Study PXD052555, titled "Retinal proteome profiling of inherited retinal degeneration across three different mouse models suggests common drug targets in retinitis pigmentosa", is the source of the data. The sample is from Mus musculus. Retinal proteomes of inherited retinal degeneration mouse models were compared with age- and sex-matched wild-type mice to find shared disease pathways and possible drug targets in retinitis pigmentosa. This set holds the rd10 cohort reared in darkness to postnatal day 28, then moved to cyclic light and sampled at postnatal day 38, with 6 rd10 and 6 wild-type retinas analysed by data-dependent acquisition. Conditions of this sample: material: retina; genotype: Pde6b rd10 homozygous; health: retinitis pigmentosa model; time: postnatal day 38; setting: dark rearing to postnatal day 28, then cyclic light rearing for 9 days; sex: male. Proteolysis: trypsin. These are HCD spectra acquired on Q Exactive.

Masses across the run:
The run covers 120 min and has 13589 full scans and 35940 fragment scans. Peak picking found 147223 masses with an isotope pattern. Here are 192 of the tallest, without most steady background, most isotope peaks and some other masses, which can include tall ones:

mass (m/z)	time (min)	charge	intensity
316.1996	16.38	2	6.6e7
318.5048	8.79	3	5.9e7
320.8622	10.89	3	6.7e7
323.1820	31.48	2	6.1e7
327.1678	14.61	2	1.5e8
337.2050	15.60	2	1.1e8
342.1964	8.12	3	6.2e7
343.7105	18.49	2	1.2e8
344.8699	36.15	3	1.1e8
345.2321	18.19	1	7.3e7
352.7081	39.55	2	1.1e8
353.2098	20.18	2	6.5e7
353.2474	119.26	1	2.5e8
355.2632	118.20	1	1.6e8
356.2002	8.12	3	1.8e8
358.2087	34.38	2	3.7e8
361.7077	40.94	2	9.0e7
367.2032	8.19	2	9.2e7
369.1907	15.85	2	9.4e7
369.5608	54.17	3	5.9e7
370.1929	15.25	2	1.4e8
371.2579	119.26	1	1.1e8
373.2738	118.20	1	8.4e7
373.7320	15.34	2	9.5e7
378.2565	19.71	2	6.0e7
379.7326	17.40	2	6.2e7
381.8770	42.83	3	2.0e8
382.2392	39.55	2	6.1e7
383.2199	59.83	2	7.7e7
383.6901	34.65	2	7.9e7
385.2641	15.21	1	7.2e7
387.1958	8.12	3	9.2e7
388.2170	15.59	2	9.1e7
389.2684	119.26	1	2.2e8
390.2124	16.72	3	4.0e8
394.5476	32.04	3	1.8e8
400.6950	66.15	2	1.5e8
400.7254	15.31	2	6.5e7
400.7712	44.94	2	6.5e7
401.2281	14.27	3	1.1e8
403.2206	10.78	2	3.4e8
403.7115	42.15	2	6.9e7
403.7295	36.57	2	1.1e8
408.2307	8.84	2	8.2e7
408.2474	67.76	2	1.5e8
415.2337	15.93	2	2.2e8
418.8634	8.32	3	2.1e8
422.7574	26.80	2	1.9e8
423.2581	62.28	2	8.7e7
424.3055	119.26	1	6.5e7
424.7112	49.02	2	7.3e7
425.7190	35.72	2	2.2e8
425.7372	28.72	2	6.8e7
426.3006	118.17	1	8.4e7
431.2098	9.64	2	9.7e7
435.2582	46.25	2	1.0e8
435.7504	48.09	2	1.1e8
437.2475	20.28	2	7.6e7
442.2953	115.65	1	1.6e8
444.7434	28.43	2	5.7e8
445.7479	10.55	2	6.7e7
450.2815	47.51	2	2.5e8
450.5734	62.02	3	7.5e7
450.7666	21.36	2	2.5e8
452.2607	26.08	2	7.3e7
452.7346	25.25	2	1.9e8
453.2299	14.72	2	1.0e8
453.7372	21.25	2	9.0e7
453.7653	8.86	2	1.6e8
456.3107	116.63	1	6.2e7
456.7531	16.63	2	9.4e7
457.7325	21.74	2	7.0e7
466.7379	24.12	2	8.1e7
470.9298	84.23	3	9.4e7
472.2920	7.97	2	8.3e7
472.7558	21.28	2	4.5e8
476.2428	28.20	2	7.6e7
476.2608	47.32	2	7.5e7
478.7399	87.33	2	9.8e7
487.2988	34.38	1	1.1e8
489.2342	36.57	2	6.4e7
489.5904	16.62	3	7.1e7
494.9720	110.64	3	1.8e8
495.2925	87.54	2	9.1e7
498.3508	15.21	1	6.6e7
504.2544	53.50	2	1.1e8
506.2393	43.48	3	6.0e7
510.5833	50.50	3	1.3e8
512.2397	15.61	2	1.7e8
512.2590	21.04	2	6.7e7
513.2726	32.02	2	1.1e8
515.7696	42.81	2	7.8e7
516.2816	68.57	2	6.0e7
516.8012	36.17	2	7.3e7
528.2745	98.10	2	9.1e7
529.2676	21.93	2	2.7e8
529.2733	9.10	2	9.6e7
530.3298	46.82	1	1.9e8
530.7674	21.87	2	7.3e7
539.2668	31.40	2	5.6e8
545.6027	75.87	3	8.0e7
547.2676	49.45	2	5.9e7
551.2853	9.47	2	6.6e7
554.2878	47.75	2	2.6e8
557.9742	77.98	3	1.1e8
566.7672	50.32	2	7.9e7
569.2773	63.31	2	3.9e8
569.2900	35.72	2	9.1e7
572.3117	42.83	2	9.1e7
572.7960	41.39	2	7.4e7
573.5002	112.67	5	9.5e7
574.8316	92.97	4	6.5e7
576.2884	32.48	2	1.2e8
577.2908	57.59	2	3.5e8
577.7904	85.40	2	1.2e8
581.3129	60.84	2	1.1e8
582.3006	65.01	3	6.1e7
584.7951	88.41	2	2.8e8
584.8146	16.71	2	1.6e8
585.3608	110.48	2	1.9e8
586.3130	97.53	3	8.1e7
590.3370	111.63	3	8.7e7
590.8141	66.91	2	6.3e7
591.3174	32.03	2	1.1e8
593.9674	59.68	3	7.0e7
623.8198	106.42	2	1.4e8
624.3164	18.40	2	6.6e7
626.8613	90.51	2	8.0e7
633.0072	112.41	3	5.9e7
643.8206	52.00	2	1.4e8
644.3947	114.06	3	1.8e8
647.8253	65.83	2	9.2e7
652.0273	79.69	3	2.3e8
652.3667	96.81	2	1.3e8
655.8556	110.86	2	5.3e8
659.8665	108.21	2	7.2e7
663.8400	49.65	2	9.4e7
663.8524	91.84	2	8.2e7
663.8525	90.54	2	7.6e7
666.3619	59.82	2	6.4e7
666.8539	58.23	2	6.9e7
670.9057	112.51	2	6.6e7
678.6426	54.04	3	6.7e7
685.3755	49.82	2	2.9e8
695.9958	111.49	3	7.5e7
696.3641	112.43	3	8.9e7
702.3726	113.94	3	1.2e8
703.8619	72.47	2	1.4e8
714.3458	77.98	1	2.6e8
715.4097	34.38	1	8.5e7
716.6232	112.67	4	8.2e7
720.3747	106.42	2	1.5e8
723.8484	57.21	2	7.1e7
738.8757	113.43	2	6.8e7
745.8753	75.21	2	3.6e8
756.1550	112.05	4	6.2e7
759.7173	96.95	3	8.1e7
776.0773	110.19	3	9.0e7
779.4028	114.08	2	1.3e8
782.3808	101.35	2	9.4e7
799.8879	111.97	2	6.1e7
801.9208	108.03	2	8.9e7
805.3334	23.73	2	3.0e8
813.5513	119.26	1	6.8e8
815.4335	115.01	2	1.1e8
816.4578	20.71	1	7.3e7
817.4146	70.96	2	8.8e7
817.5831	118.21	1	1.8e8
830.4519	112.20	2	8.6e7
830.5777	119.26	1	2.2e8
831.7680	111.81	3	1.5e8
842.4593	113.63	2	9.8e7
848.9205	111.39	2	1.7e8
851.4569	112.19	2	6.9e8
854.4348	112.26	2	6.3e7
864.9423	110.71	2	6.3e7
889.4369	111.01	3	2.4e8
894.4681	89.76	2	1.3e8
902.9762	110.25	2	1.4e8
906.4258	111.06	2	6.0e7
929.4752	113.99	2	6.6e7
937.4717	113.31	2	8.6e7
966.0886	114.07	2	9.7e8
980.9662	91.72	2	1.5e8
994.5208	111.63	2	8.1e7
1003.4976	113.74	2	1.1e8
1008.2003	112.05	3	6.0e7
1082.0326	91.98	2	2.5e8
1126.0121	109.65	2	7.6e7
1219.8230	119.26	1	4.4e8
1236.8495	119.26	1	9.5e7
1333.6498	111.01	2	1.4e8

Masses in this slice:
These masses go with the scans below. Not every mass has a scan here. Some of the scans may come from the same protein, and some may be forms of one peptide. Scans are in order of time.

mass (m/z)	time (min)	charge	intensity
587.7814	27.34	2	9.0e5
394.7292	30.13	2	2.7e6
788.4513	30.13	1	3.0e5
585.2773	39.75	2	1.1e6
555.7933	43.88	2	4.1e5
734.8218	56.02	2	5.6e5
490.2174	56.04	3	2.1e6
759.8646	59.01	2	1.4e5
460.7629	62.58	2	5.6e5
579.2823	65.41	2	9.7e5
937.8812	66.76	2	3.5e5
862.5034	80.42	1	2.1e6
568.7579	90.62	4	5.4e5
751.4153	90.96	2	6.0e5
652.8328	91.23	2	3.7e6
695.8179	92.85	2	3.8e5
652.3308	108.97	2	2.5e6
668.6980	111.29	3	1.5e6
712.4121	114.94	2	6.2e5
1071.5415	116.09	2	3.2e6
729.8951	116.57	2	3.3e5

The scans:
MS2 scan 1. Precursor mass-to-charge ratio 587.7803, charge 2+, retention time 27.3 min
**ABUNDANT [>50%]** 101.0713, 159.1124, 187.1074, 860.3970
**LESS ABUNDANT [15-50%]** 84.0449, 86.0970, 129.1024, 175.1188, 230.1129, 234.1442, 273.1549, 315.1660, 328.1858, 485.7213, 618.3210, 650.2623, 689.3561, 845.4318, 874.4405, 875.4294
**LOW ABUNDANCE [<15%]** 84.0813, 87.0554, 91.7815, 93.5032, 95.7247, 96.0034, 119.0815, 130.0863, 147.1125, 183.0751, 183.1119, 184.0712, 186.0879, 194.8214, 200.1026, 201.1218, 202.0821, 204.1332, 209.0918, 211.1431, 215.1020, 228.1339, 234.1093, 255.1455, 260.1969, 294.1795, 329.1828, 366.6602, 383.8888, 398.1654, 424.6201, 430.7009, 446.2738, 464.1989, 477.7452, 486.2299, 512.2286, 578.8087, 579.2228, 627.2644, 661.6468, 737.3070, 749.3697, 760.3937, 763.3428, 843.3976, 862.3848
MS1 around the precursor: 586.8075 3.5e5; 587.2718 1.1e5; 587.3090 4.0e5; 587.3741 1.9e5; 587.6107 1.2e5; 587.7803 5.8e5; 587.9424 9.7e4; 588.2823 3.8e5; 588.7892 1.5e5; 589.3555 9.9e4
Sequence: SVQPLADDDSK (confident, 99%)
From: Dual specificity calcium/calmodulin-dependent 3',5'-cyclic nucleotide phosphodiesterase 1B (Pde1b, Q01065)
Explained peaks:
| m/z | ion |
|---|---|
| 84.04 | immonium Q-NH3 |
| 84.08 | immonium K-NH3 |
| 86.10 | immonium L/I |
| 101.07 | immonium Q |
| 129.10 | y1-H2O |
| 130.09 | y1-NH3 |
| 147.11 | y1 |
| 159.11 | a2 |
| 187.11 | b2 |
| 234.14 | y2 |
| 315.17 | b3 |
| 430.70 | y8++ |
| 464.20 | y4 |
| 485.72 | y9-H2O++ |
| 579.22 | y5 |
| 627.26 | internal PLADDD |
| 650.26 | y6 |
| 763.34 | y7 |
| 860.40 | y8 |

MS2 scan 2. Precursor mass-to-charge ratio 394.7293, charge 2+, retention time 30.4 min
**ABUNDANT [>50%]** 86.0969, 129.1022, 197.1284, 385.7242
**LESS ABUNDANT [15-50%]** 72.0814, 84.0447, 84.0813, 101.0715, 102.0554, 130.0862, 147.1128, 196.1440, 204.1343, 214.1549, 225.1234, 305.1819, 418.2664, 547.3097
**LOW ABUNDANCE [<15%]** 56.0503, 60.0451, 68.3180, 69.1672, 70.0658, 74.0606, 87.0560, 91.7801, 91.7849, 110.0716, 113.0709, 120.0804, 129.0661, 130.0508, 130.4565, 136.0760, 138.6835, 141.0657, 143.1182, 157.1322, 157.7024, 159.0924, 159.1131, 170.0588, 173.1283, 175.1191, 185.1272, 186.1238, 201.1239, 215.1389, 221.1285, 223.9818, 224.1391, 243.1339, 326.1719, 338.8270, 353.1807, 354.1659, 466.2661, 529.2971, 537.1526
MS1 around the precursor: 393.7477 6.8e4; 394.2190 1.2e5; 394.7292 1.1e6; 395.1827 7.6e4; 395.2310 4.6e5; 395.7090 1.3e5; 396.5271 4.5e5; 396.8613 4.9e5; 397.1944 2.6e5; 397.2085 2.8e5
Sequence: QLEITGK (confident, 99%)
From: Syntaxin-3 (Stx3, Q64704)
Explained peaks:
| m/z | ion |
|---|---|
| 74.06 | immonium T |
| 84.04 | immonium E-H2O |
| 84.08 | immonium K-NH3 |
| 86.10 | immonium L/I |
| 101.07 | a1 |
| 102.06 | immonium E |
| 129.10 | y1-H2O |
| 130.09 | y1-NH3 |
| 147.11 | y1 |
| 186.12 | y2-H2O |
| 197.13 | internal IT-H2O |
| 201.12 | y4-NH3++ |
| 204.13 | y2 |
| 214.15 | a2 |
| 215.14 | internal IT |
| 224.14 | b2-H2O |
| 225.12 | b2-NH3 |
| 243.13 | internal LE |
| 305.18 | y3 |
| 353.18 | b3-H2O |
| 354.17 | b3-NH3 |
| 385.72 | p-H2O++ |
| 418.27 | y4 |
| 466.27 | b4-H2O |
| 529.30 | y5-H2O |
| 547.31 | y5 |

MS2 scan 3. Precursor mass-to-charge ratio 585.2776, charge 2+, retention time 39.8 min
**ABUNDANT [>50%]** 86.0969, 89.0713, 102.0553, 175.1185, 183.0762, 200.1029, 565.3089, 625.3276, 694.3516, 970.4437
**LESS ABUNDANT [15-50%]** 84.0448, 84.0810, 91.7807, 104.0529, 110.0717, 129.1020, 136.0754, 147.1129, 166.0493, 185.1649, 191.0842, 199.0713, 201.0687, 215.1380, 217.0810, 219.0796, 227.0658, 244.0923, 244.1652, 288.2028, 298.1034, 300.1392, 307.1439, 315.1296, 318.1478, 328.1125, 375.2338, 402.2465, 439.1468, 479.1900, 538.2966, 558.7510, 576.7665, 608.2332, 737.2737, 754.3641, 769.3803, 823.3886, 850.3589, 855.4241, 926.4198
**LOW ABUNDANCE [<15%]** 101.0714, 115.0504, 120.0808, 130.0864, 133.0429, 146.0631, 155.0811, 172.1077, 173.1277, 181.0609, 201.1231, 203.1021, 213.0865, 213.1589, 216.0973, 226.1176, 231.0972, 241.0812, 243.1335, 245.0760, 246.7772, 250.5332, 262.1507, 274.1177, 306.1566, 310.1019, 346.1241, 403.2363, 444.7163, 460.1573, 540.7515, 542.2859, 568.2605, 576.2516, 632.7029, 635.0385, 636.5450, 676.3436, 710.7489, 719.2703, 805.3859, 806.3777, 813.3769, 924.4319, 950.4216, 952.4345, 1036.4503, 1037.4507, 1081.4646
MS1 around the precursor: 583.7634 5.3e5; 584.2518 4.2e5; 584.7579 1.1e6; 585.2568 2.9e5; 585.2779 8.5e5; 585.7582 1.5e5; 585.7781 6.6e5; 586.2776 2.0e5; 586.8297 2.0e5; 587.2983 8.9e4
Sequence: AQDTESYLSR (confident, 99%)
From: Isoform 2 of C-terminal-binding protein 2 (Ctbp2, P56546-2) (or a close relative)
Explained peaks:
| m/z | ion |
|---|---|
| 84.04 | immonium E-H2O |
| 86.10 | immonium L/I |
| 101.07 | immonium Q |
| 102.06 | immonium E |
| 136.08 | immonium Y |
| 172.11 | a2 |
| 175.12 | y1 |
| 183.08 | b2-NH3 |
| 200.10 | b2 |
| 262.15 | y2 |
| 298.10 | b3-NH3 |
| 315.13 | b3 |
| 375.23 | y3 |
| 538.30 | y4 |
| 540.75 | y9-H2O++ |
| 576.77 | p-NH3++ |
| 625.33 | y5 |
| 754.36 | y6 |
| 855.42 | y7 |
| 952.43 | y8-H2O |
| 970.44 | y8 |
| 1081.46 | y9-NH3 |
Probably mixed in: EDTEEYNLR (2+), giving b2 245.08, y2 288.20, b3 346.12, y3 402.25, y4 565.31, y5 694.35, y6 823.39

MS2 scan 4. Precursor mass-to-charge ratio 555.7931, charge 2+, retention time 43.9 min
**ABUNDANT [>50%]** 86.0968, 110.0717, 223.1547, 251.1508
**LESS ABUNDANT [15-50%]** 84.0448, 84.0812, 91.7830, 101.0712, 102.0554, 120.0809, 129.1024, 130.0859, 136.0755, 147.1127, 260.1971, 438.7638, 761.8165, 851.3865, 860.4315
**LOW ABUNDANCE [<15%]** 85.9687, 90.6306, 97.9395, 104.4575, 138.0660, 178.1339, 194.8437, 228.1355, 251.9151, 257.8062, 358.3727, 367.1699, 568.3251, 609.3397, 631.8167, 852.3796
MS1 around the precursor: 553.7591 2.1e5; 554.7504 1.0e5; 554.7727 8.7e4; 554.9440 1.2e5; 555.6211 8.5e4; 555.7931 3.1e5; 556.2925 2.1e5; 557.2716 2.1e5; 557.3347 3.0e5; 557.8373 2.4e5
Sequence: HLAVDDAELK (fairly confident, 90%)
From: Isoform 4 of Zinc finger protein 638 (Znf638, Q61464-4)
Explained peaks:
| m/z | ion |
|---|---|
| 84.04 | immonium E-H2O |
| 84.08 | immonium K-NH3 |
| 86.10 | immonium L/I |
| 102.06 | immonium E |
| 110.07 | immonium H |
| 129.10 | y1-H2O |
| 130.09 | y1-NH3 |
| 147.11 | y1 |
| 223.15 | a2 |
| 251.15 | b2 |
| 260.20 | y2 |
| 851.39 | b8 |
| 860.43 | y8 |

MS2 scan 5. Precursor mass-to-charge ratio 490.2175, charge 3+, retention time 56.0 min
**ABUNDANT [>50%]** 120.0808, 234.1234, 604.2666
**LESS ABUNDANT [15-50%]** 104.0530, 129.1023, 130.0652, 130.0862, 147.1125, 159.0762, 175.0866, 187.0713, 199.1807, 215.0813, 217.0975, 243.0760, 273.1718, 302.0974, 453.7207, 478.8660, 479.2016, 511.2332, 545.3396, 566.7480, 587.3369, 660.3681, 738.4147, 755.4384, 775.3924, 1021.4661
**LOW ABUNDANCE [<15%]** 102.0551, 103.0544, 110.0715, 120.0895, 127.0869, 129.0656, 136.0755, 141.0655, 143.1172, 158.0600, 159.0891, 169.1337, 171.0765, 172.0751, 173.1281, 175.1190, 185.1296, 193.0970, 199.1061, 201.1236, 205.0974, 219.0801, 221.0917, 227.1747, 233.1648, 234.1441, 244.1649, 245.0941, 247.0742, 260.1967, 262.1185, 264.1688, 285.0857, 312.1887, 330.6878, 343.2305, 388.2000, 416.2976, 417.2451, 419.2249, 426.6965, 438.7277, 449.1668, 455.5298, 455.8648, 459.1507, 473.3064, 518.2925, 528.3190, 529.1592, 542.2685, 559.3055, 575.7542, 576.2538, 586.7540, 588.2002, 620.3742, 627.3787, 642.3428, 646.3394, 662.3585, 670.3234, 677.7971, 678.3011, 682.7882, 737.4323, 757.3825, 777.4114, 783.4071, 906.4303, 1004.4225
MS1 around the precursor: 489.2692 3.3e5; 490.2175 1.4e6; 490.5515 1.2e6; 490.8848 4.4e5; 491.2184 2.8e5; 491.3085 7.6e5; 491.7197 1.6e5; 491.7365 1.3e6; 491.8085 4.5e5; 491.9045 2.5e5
Sequence: NFGEDMDDERLK (confident, 99%)
From: Polyadenylate-binding protein 1 (Pabpc1, P29341)
Explained peaks:
| m/z | ion |
|---|---|
| 102.06 | immonium E |
| 104.05 | immonium M |
| 120.08 | immonium F |
| 129.10 | y1-H2O |
| 130.09 | y1-NH3 |
| 147.11 | y1 |
| 159.08 | internal GE-CO |
| 187.07 | internal GE |
| 205.10 | internal FG |
| 219.08 | internal DM-CO |
| 234.12 | a2 |
| 245.09 | b2-NH3 |
| 247.07 | internal DM |
| 260.20 | y2 |
| 262.12 | b2 |
| 264.17 | y4-H2O++ |
| 273.17 | y4++ |
| 302.10 | internal GED |
| 330.69 | y5++ |
| 388.20 | y6++ |
| 416.30 | y3 |
| 449.17 | internal FGED |
| 453.72 | y7++ |
| 511.23 | y8++ |
| 545.34 | y4 |
| 566.75 | y9-H2O++ |
| 575.75 | y9++ |
| 576.25 | y9++ isotope |
| 604.27 | y10++ |
| 660.37 | y5 |
| 677.80 | y11++ |
| 678.30 | y11++ isotope |
| 757.38 | y6-H2O |
| 775.39 | y6 |
| 906.43 | y7 |
| 1021.47 | y8 |

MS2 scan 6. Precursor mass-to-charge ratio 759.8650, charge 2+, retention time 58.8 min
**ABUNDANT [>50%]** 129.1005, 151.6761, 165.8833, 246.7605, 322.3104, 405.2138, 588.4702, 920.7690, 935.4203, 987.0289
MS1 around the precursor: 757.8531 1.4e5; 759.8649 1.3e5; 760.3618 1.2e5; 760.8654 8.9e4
Sequence: KGSVPDFTFYDSR (tentative, 60%)
From: Isoform 2 of C-terminal-binding protein 2 (Ctbp2, P56546-2) (or a close relative), if the peptide is right
Explained peaks:
| m/z | ion |
|---|---|
| 935.42 | y7 |

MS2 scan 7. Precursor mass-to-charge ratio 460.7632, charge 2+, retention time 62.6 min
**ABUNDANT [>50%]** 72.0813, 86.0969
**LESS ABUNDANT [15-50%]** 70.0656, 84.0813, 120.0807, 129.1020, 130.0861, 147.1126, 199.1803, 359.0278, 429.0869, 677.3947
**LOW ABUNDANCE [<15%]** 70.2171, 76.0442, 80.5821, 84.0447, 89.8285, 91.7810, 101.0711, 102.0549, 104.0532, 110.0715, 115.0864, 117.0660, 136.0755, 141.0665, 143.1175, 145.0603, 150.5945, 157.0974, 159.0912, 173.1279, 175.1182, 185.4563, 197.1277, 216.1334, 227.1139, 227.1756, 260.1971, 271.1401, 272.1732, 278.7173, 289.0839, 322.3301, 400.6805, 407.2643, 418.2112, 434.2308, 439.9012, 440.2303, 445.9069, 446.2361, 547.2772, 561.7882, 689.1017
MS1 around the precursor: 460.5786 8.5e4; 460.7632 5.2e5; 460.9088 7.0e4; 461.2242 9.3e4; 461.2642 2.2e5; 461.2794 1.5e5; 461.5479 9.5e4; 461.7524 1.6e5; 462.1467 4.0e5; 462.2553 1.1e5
Sequence: SGVGNVFIK (leaning, 75%)
From: a variant or close relative of Polyadenylate-binding protein 1 (Pabpc1, P29341), if the peptide is right
Explained peaks:
| m/z | ion |
|---|---|
| 72.08 | immonium V |
| 84.08 | immonium K-NH3 |
| 86.10 | immonium L/I |
| 117.07 | a2 |
| 120.08 | immonium F |
| 129.10 | y1-H2O |
| 130.09 | y1-NH3 |
| 145.06 | b2 |
| 147.11 | y1 |
| 157.10 | internal GV |
| 216.13 | a3 |
| 260.20 | y2 |
| 271.14 | internal VGN |
| 407.26 | y3 |
| 677.39 | y6 |

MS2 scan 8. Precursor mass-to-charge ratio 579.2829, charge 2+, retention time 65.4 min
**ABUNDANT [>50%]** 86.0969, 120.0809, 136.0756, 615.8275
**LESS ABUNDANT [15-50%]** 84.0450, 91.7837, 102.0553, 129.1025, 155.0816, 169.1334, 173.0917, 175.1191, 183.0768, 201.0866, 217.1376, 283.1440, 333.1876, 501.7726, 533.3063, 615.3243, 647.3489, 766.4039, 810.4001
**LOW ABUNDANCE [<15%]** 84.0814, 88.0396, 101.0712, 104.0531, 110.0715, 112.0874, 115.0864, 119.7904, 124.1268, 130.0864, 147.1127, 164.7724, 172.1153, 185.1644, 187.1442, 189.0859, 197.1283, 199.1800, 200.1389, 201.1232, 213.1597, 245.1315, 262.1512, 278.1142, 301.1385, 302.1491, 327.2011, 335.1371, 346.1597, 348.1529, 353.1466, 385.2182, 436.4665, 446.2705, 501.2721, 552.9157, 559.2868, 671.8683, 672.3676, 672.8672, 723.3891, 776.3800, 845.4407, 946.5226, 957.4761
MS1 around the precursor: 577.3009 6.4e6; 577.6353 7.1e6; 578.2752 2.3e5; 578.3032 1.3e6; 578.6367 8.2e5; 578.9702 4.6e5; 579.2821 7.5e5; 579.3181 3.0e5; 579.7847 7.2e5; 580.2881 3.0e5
Sequence: EAFYNSLASR (confident, 99%)
From: Isoform 2 of C-terminal-binding protein 2 (Ctbp2, P56546-2) (or a close relative)
Explained peaks:
| m/z | ion |
|---|---|
| 84.05 | immonium E-H2O |
| 86.10 | immonium L/I |
| 102.06 | a1 |
| 112.09 | immonium R-NH3 |
| 120.08 | immonium F |
| 136.08 | immonium Y |
| 173.09 | a2 |
| 175.12 | y1 |
| 183.08 | b2-H2O |
| 201.09 | b2 |
| 201.12 | internal SL |
| 262.15 | y2 |
| 278.11 | internal YN |
| 333.19 | y3 |
| 348.15 | b3 |
| 446.27 | y4 |
| 533.31 | y5 |
| 647.35 | y6 |
| 810.40 | y7 |
| 957.48 | y8 |

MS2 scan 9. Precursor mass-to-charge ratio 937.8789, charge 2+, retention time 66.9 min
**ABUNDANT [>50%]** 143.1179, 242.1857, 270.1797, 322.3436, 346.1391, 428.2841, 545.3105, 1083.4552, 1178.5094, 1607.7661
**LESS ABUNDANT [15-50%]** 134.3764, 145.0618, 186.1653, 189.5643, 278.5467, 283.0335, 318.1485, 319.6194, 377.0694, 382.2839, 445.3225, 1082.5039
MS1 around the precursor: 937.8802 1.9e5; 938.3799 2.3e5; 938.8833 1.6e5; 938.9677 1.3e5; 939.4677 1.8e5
Sequence: DTFGEM[Oxidation]SDGDMQEQLR (tentative, 60%)
From: Matrix-remodeling-associated protein 7 (Mxra7, Q9CZH7), if the peptide is right
Explained peaks:
| m/z | ion |
|---|---|
| 346.14 | b3-H2O |
| 545.31 | y4 |
| 1178.51 | y10 |

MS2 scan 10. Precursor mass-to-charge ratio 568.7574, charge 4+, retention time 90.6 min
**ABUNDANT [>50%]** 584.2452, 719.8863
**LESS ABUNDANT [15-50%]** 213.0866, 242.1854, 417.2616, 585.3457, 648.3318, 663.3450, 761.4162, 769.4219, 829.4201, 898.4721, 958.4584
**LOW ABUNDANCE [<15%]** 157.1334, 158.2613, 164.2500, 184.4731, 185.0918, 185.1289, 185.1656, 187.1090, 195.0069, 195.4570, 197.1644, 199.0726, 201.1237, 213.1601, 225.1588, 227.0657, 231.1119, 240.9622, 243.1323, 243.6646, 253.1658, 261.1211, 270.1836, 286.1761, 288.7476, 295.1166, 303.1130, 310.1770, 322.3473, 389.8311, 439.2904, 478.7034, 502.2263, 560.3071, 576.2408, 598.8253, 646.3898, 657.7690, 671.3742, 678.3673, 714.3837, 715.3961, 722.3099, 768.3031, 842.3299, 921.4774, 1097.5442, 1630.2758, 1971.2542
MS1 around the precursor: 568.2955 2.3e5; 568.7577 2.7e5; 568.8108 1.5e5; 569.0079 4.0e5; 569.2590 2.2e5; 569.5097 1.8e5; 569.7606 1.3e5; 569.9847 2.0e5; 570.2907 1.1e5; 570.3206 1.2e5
Sequence: LRFPAEDEFPDLSSHNNHM[Oxidation] (fairly confident, 85%)
From: Creatine kinase B-type (Ckb, Q04447)
Explained peaks:
| m/z | ion |
|---|---|
| 253.17 | b2-NH3 |
| 303.11 | y2 |
| 389.83 | y10+++ |
| 417.26 | b3 |
| 584.25 | y10++ |
| 585.35 | b5 |
| 657.77 | y11++ |
| 714.38 | b6 |
| 722.31 | y12++ |
| 829.42 | b7 |
| 842.33 | y7 |
| 958.46 | b8 |

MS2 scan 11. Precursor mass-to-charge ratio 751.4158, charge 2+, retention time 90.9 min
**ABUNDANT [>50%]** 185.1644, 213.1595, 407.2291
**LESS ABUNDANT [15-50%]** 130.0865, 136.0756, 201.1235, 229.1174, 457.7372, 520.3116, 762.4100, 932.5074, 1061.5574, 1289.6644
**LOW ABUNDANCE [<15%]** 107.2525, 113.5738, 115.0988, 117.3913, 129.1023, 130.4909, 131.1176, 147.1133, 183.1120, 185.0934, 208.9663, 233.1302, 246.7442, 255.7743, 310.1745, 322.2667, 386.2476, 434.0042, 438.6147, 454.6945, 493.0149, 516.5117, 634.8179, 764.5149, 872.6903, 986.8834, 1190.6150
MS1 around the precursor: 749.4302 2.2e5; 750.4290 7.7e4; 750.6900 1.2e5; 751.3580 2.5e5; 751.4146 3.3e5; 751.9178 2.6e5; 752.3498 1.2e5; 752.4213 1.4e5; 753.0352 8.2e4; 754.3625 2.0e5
Sequence: LVVEEGLNQLPYK (confident, 99%)
From: Uracil phosphoribosyltransferase homolog (Uprt, B1AVZ0)
Explained peaks:
| m/z | ion |
|---|---|
| 129.10 | y1-H2O |
| 130.09 | y1-NH3 |
| 136.08 | immonium Y |
| 147.11 | y1 |
| 185.16 | a2 |
| 201.12 | internal VE-CO |
| 213.16 | b2 |
| 229.12 | internal VE |
| 310.17 | y2 |
| 407.23 | y3 |
| 520.31 | y4 |
| 762.41 | y6 |
| 932.51 | y8 |
| 1061.56 | y9 |
| 1190.62 | y10 |
| 1289.66 | y11 |

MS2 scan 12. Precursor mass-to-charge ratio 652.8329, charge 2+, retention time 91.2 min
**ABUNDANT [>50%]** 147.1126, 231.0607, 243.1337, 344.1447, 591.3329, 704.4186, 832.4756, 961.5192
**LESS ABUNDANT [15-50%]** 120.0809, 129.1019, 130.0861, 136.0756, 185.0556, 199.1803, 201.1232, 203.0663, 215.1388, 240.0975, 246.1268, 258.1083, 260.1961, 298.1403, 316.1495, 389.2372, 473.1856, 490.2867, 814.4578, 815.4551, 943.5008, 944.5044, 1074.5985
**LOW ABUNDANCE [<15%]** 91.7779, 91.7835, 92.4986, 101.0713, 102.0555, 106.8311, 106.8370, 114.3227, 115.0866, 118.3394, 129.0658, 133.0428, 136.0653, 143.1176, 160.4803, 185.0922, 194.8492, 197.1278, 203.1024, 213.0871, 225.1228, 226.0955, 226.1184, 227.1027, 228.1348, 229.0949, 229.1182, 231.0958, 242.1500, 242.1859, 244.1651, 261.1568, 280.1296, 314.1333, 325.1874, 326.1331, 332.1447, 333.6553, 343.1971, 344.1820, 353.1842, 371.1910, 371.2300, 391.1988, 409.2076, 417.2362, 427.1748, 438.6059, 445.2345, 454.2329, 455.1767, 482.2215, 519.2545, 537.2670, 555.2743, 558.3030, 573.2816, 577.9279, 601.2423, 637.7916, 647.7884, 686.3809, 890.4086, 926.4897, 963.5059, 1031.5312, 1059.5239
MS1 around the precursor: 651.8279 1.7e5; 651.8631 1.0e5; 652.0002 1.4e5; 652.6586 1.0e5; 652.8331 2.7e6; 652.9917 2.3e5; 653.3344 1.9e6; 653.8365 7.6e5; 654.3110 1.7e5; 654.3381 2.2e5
Sequence: DDLEQLTTEIK (confident, 99%)
From: Syntaxin-3 (Stx3, Q64704)
Explained peaks:
| m/z | ion |
|---|---|
| 101.07 | immonium Q |
| 102.06 | immonium E |
| 129.10 | y1-H2O |
| 130.09 | y1-NH3 |
| 147.11 | y1 |
| 185.09 | internal TT-H2O |
| 197.13 | internal LT-H2O |
| 201.12 | internal DL-CO |
| 203.07 | a2 |
| 203.10 | internal TT |
| 213.09 | internal TE-H2O |
| 215.14 | internal LT |
| 225.12 | internal LE-H2O |
| 229.12 | internal DL |
| 231.06 | b2 |
| 231.10 | internal TE |
| 240.10 | internal EQ-H2O |
| 242.15 | internal QL |
| 242.19 | y2-H2O |
| 243.13 | internal LE |
| 258.11 | internal EQ |
| 260.20 | y2 |
| 314.13 | internal TTE-H2O |
| 316.15 | a3 |
| 325.19 | internal QLT-H2O |
| 326.13 | b3-H2O |
| 332.14 | internal TTE |
| 343.20 | internal QLT |
| 344.14 | b3 |
| 344.18 | internal TEI |
| 353.18 | internal LEQ-H2O |
| 371.19 | internal LEQ |
| 371.23 | y3-H2O |
| 389.24 | y3 |
| 455.18 | b4-H2O |
| 473.19 | b4 |
| 490.29 | y4 |
| 591.33 | y5 |
| 601.24 | b5 |
| 704.42 | y6 |
| 814.46 | y7-H2O |
| 815.46 | y7-NH3 |
| 832.48 | y7 |
| 943.50 | y8-H2O |
| 961.52 | y8 |
| 1074.60 | y9 |

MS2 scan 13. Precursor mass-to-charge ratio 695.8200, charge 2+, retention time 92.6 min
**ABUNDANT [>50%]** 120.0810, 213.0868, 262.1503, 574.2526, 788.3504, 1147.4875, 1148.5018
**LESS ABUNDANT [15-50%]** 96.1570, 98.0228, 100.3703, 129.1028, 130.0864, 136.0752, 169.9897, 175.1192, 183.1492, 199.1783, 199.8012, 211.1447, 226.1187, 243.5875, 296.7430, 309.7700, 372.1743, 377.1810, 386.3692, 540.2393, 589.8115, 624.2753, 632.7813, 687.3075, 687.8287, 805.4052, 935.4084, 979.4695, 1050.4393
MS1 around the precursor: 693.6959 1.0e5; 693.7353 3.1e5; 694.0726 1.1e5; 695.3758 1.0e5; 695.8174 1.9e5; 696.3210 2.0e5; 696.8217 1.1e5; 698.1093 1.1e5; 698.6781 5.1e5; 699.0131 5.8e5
Sequence: GSVPDFTFYDSR (confident, 99%)
From: Isoform 2 of C-terminal-binding protein 2 (Ctbp2, P56546-2) (or a close relative)
Explained peaks:
| m/z | ion |
|---|---|
| 120.08 | immonium F |
| 136.08 | immonium Y |
| 175.12 | y1 |
| 213.09 | internal PD |
| 226.12 | b3-H2O |
| 262.15 | y2 |
| 377.18 | y3 |
| 540.24 | y4 |
| 574.25 | y9++ |
| 687.31 | y5 |
| 788.35 | y6 |
| 935.41 | y7 |
| 1050.44 | y8 |
| 1147.49 | y9 |

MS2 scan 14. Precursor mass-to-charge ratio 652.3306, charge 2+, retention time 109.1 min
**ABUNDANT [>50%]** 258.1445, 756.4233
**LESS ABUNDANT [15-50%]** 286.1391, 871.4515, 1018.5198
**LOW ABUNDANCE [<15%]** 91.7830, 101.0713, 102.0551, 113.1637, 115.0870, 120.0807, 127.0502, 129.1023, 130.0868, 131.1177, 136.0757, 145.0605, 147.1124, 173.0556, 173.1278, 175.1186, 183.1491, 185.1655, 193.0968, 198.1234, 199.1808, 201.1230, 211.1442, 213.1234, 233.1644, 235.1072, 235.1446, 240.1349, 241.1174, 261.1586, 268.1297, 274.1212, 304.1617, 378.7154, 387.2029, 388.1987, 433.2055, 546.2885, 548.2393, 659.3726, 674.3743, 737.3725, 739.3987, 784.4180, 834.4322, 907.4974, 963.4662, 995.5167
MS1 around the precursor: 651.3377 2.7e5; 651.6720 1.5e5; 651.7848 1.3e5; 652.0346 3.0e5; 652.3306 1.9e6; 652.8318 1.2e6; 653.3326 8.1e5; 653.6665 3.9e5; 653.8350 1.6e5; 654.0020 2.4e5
Sequence: [Carbamidomethyl]-DLFDPIIEER (fairly confident, 85%) / D[Carbamidomethyl]LFDPIIEER (doubtful, 5%)
Positional isomers that this scan does not fully resolve.
From: Creatine kinase B-type (Ckb, Q04447)
Explained peaks (best match):
| m/z | ion |
|---|---|
| 102.06 | immonium E |
| 120.08 | immonium F |
| 145.06 | a1 |
| 173.06 | b1 |
| 175.12 | y1 |
| 183.15 | internal PI-CO |
| 211.14 | internal PI |
| 233.16 | internal LF-CO |
| 258.14 | a2 |
| 261.16 | internal LF |
| 268.13 | b2-H2O |
| 286.14 | b2 |
| 304.16 | y2 |
| 378.72 | y6++ |
| 433.21 | b3 |
| 546.29 | y4 |
| 548.24 | b4 |
| 659.37 | y5 |
| 739.40 | y6-NH3 |
| 756.42 | y6 |
| 871.45 | b7 |
| 1018.52 | y8 |

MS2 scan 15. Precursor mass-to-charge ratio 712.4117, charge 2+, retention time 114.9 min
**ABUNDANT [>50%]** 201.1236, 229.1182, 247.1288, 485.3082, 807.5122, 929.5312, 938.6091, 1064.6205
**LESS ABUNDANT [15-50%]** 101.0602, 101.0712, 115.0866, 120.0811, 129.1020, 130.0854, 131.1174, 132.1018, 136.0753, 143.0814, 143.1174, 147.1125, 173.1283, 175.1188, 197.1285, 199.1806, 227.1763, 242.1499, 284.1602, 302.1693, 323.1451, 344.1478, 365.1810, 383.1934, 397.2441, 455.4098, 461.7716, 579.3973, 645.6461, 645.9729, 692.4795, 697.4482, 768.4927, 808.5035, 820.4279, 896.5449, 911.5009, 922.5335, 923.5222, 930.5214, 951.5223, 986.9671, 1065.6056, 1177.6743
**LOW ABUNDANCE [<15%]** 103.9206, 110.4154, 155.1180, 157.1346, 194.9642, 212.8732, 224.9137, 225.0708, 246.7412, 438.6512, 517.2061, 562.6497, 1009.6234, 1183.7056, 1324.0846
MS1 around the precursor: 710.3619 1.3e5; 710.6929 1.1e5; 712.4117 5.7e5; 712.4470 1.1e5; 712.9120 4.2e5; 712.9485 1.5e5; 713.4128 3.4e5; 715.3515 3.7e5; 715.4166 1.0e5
Sequence: AAVEDPRVLLLDL (confident, 99%)
From: Dihydrolipoyllysine-residue succinyltransferase component of 2-oxoglutarate dehydrogenase complex, mitochondrial (Dlst, Q9D2G2)
Explained peaks:
| m/z | ion |
|---|---|
| 115.09 | a2 |
| 132.10 | y1 |
| 143.08 | b2 |
| 229.12 | y2-H2O |
| 242.15 | b3 |
| 247.13 | y2 |
| 344.15 | internal VED |
| 579.40 | internal PRVLL |
| 692.48 | internal PRVLLL |
| 820.43 | b8-H2O |
| 938.61 | y8 |
| 951.52 | b9 |
| 1064.62 | b10 |

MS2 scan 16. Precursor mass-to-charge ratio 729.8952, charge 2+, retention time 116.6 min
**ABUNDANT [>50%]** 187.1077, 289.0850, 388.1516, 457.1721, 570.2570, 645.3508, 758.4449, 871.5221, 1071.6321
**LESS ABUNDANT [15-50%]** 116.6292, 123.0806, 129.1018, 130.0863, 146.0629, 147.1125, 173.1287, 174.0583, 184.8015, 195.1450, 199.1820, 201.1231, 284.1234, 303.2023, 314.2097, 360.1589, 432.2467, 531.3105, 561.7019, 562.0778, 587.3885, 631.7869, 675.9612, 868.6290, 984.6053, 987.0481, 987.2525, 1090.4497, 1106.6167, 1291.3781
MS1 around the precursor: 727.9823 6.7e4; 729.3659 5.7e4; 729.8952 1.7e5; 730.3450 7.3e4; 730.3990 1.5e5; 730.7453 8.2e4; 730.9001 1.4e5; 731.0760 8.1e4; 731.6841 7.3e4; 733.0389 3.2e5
Sequence: [Acetyl]-MDVSLLLNVEGVK (confident, 99%)
From: Aryl-hydrocarbon-interacting protein-like 1 (Aipl1, Q924K1)
Explained peaks:
| m/z | ion |
|---|---|
| 129.10 | y1-H2O |
| 130.09 | y1-NH3 |
| 146.06 | a1 |
| 147.11 | y1 |
| 173.13 | internal SL-CO |
| 174.06 | b1 |
| 187.11 | internal VS |
| 201.12 | internal SL |
| 289.09 | b2 |
| 303.20 | y3 |
| 360.16 | a3 |
| 388.15 | b3 |
| 432.25 | y4 |
| 457.17 | b4-H2O |
| 531.31 | y5 |
| 570.26 | b5-H2O |
| 645.35 | y6 |
| 758.44 | y7 |
| 871.52 | y8 |
| 984.61 | y9 |
| 1071.63 | y10 |

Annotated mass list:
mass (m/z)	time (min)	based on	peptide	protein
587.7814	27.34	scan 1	SVQPLADDDSK	Pde1b
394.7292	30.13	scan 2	QLEITGK	Stx3
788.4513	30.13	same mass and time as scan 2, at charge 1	QLEITGK	Stx3
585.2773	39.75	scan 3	AQDTESYLSR	Ctbp2 (or a close relative)
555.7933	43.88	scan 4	HLAVDDAELK	Znf638
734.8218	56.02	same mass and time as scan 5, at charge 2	NFGEDMDDERLK	Pabpc1
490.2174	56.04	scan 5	NFGEDMDDERLK	Pabpc1
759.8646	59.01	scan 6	KGSVPDFTFYDSR (uncertain)	Ctbp2 (or a close relative), if the peptide is right
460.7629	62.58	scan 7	SGVGNVFIK (uncertain)	a variant or close relative of Pabpc1, if the peptide is right
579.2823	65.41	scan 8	EAFYNSLASR	Ctbp2 (or a close relative)
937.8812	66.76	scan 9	DTFGEM[Oxidation]SDGDMQEQLR (uncertain)	Mxra7, if the peptide is right
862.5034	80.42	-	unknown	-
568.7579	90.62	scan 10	LRFPAEDEFPDLSSHNNHM[Oxidation]	Ckb
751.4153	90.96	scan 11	LVVEEGLNQLPYK	Uprt
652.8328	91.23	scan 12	DDLEQLTTEIK	Stx3
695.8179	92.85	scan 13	GSVPDFTFYDSR	Ctbp2 (or a close relative)
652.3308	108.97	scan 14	[Carbamidomethyl]-DLFDPIIEER (site uncertain)	Ckb
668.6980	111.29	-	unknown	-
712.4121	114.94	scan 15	AAVEDPRVLLLDL	Dlst
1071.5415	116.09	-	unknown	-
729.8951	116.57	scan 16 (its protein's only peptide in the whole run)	[Acetyl]-MDVSLLLNVEGVK	Aipl1 (rests on one peptide)

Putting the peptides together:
- Scans 2 and 12: 2 peptides of Syntaxin-3 (Stx3, Q64704). These scans cover residues 75-85 and 152-158 of its 289 residues.
- Scans 3, 8 and 13: 3 peptides of Isoform 2 of C-terminal-binding protein 2 (Ctbp2, P56546-2). These scans cover residues 55-74 and 76-87 of its 988 residues. Each could also come from a close relative. Scan 6 may belong here too.
- Scans 10 and 14: 2 peptides of Creatine kinase B-type (Ckb, Q04447). These scans cover residues 12-30 and 87-96 of its 381 residues.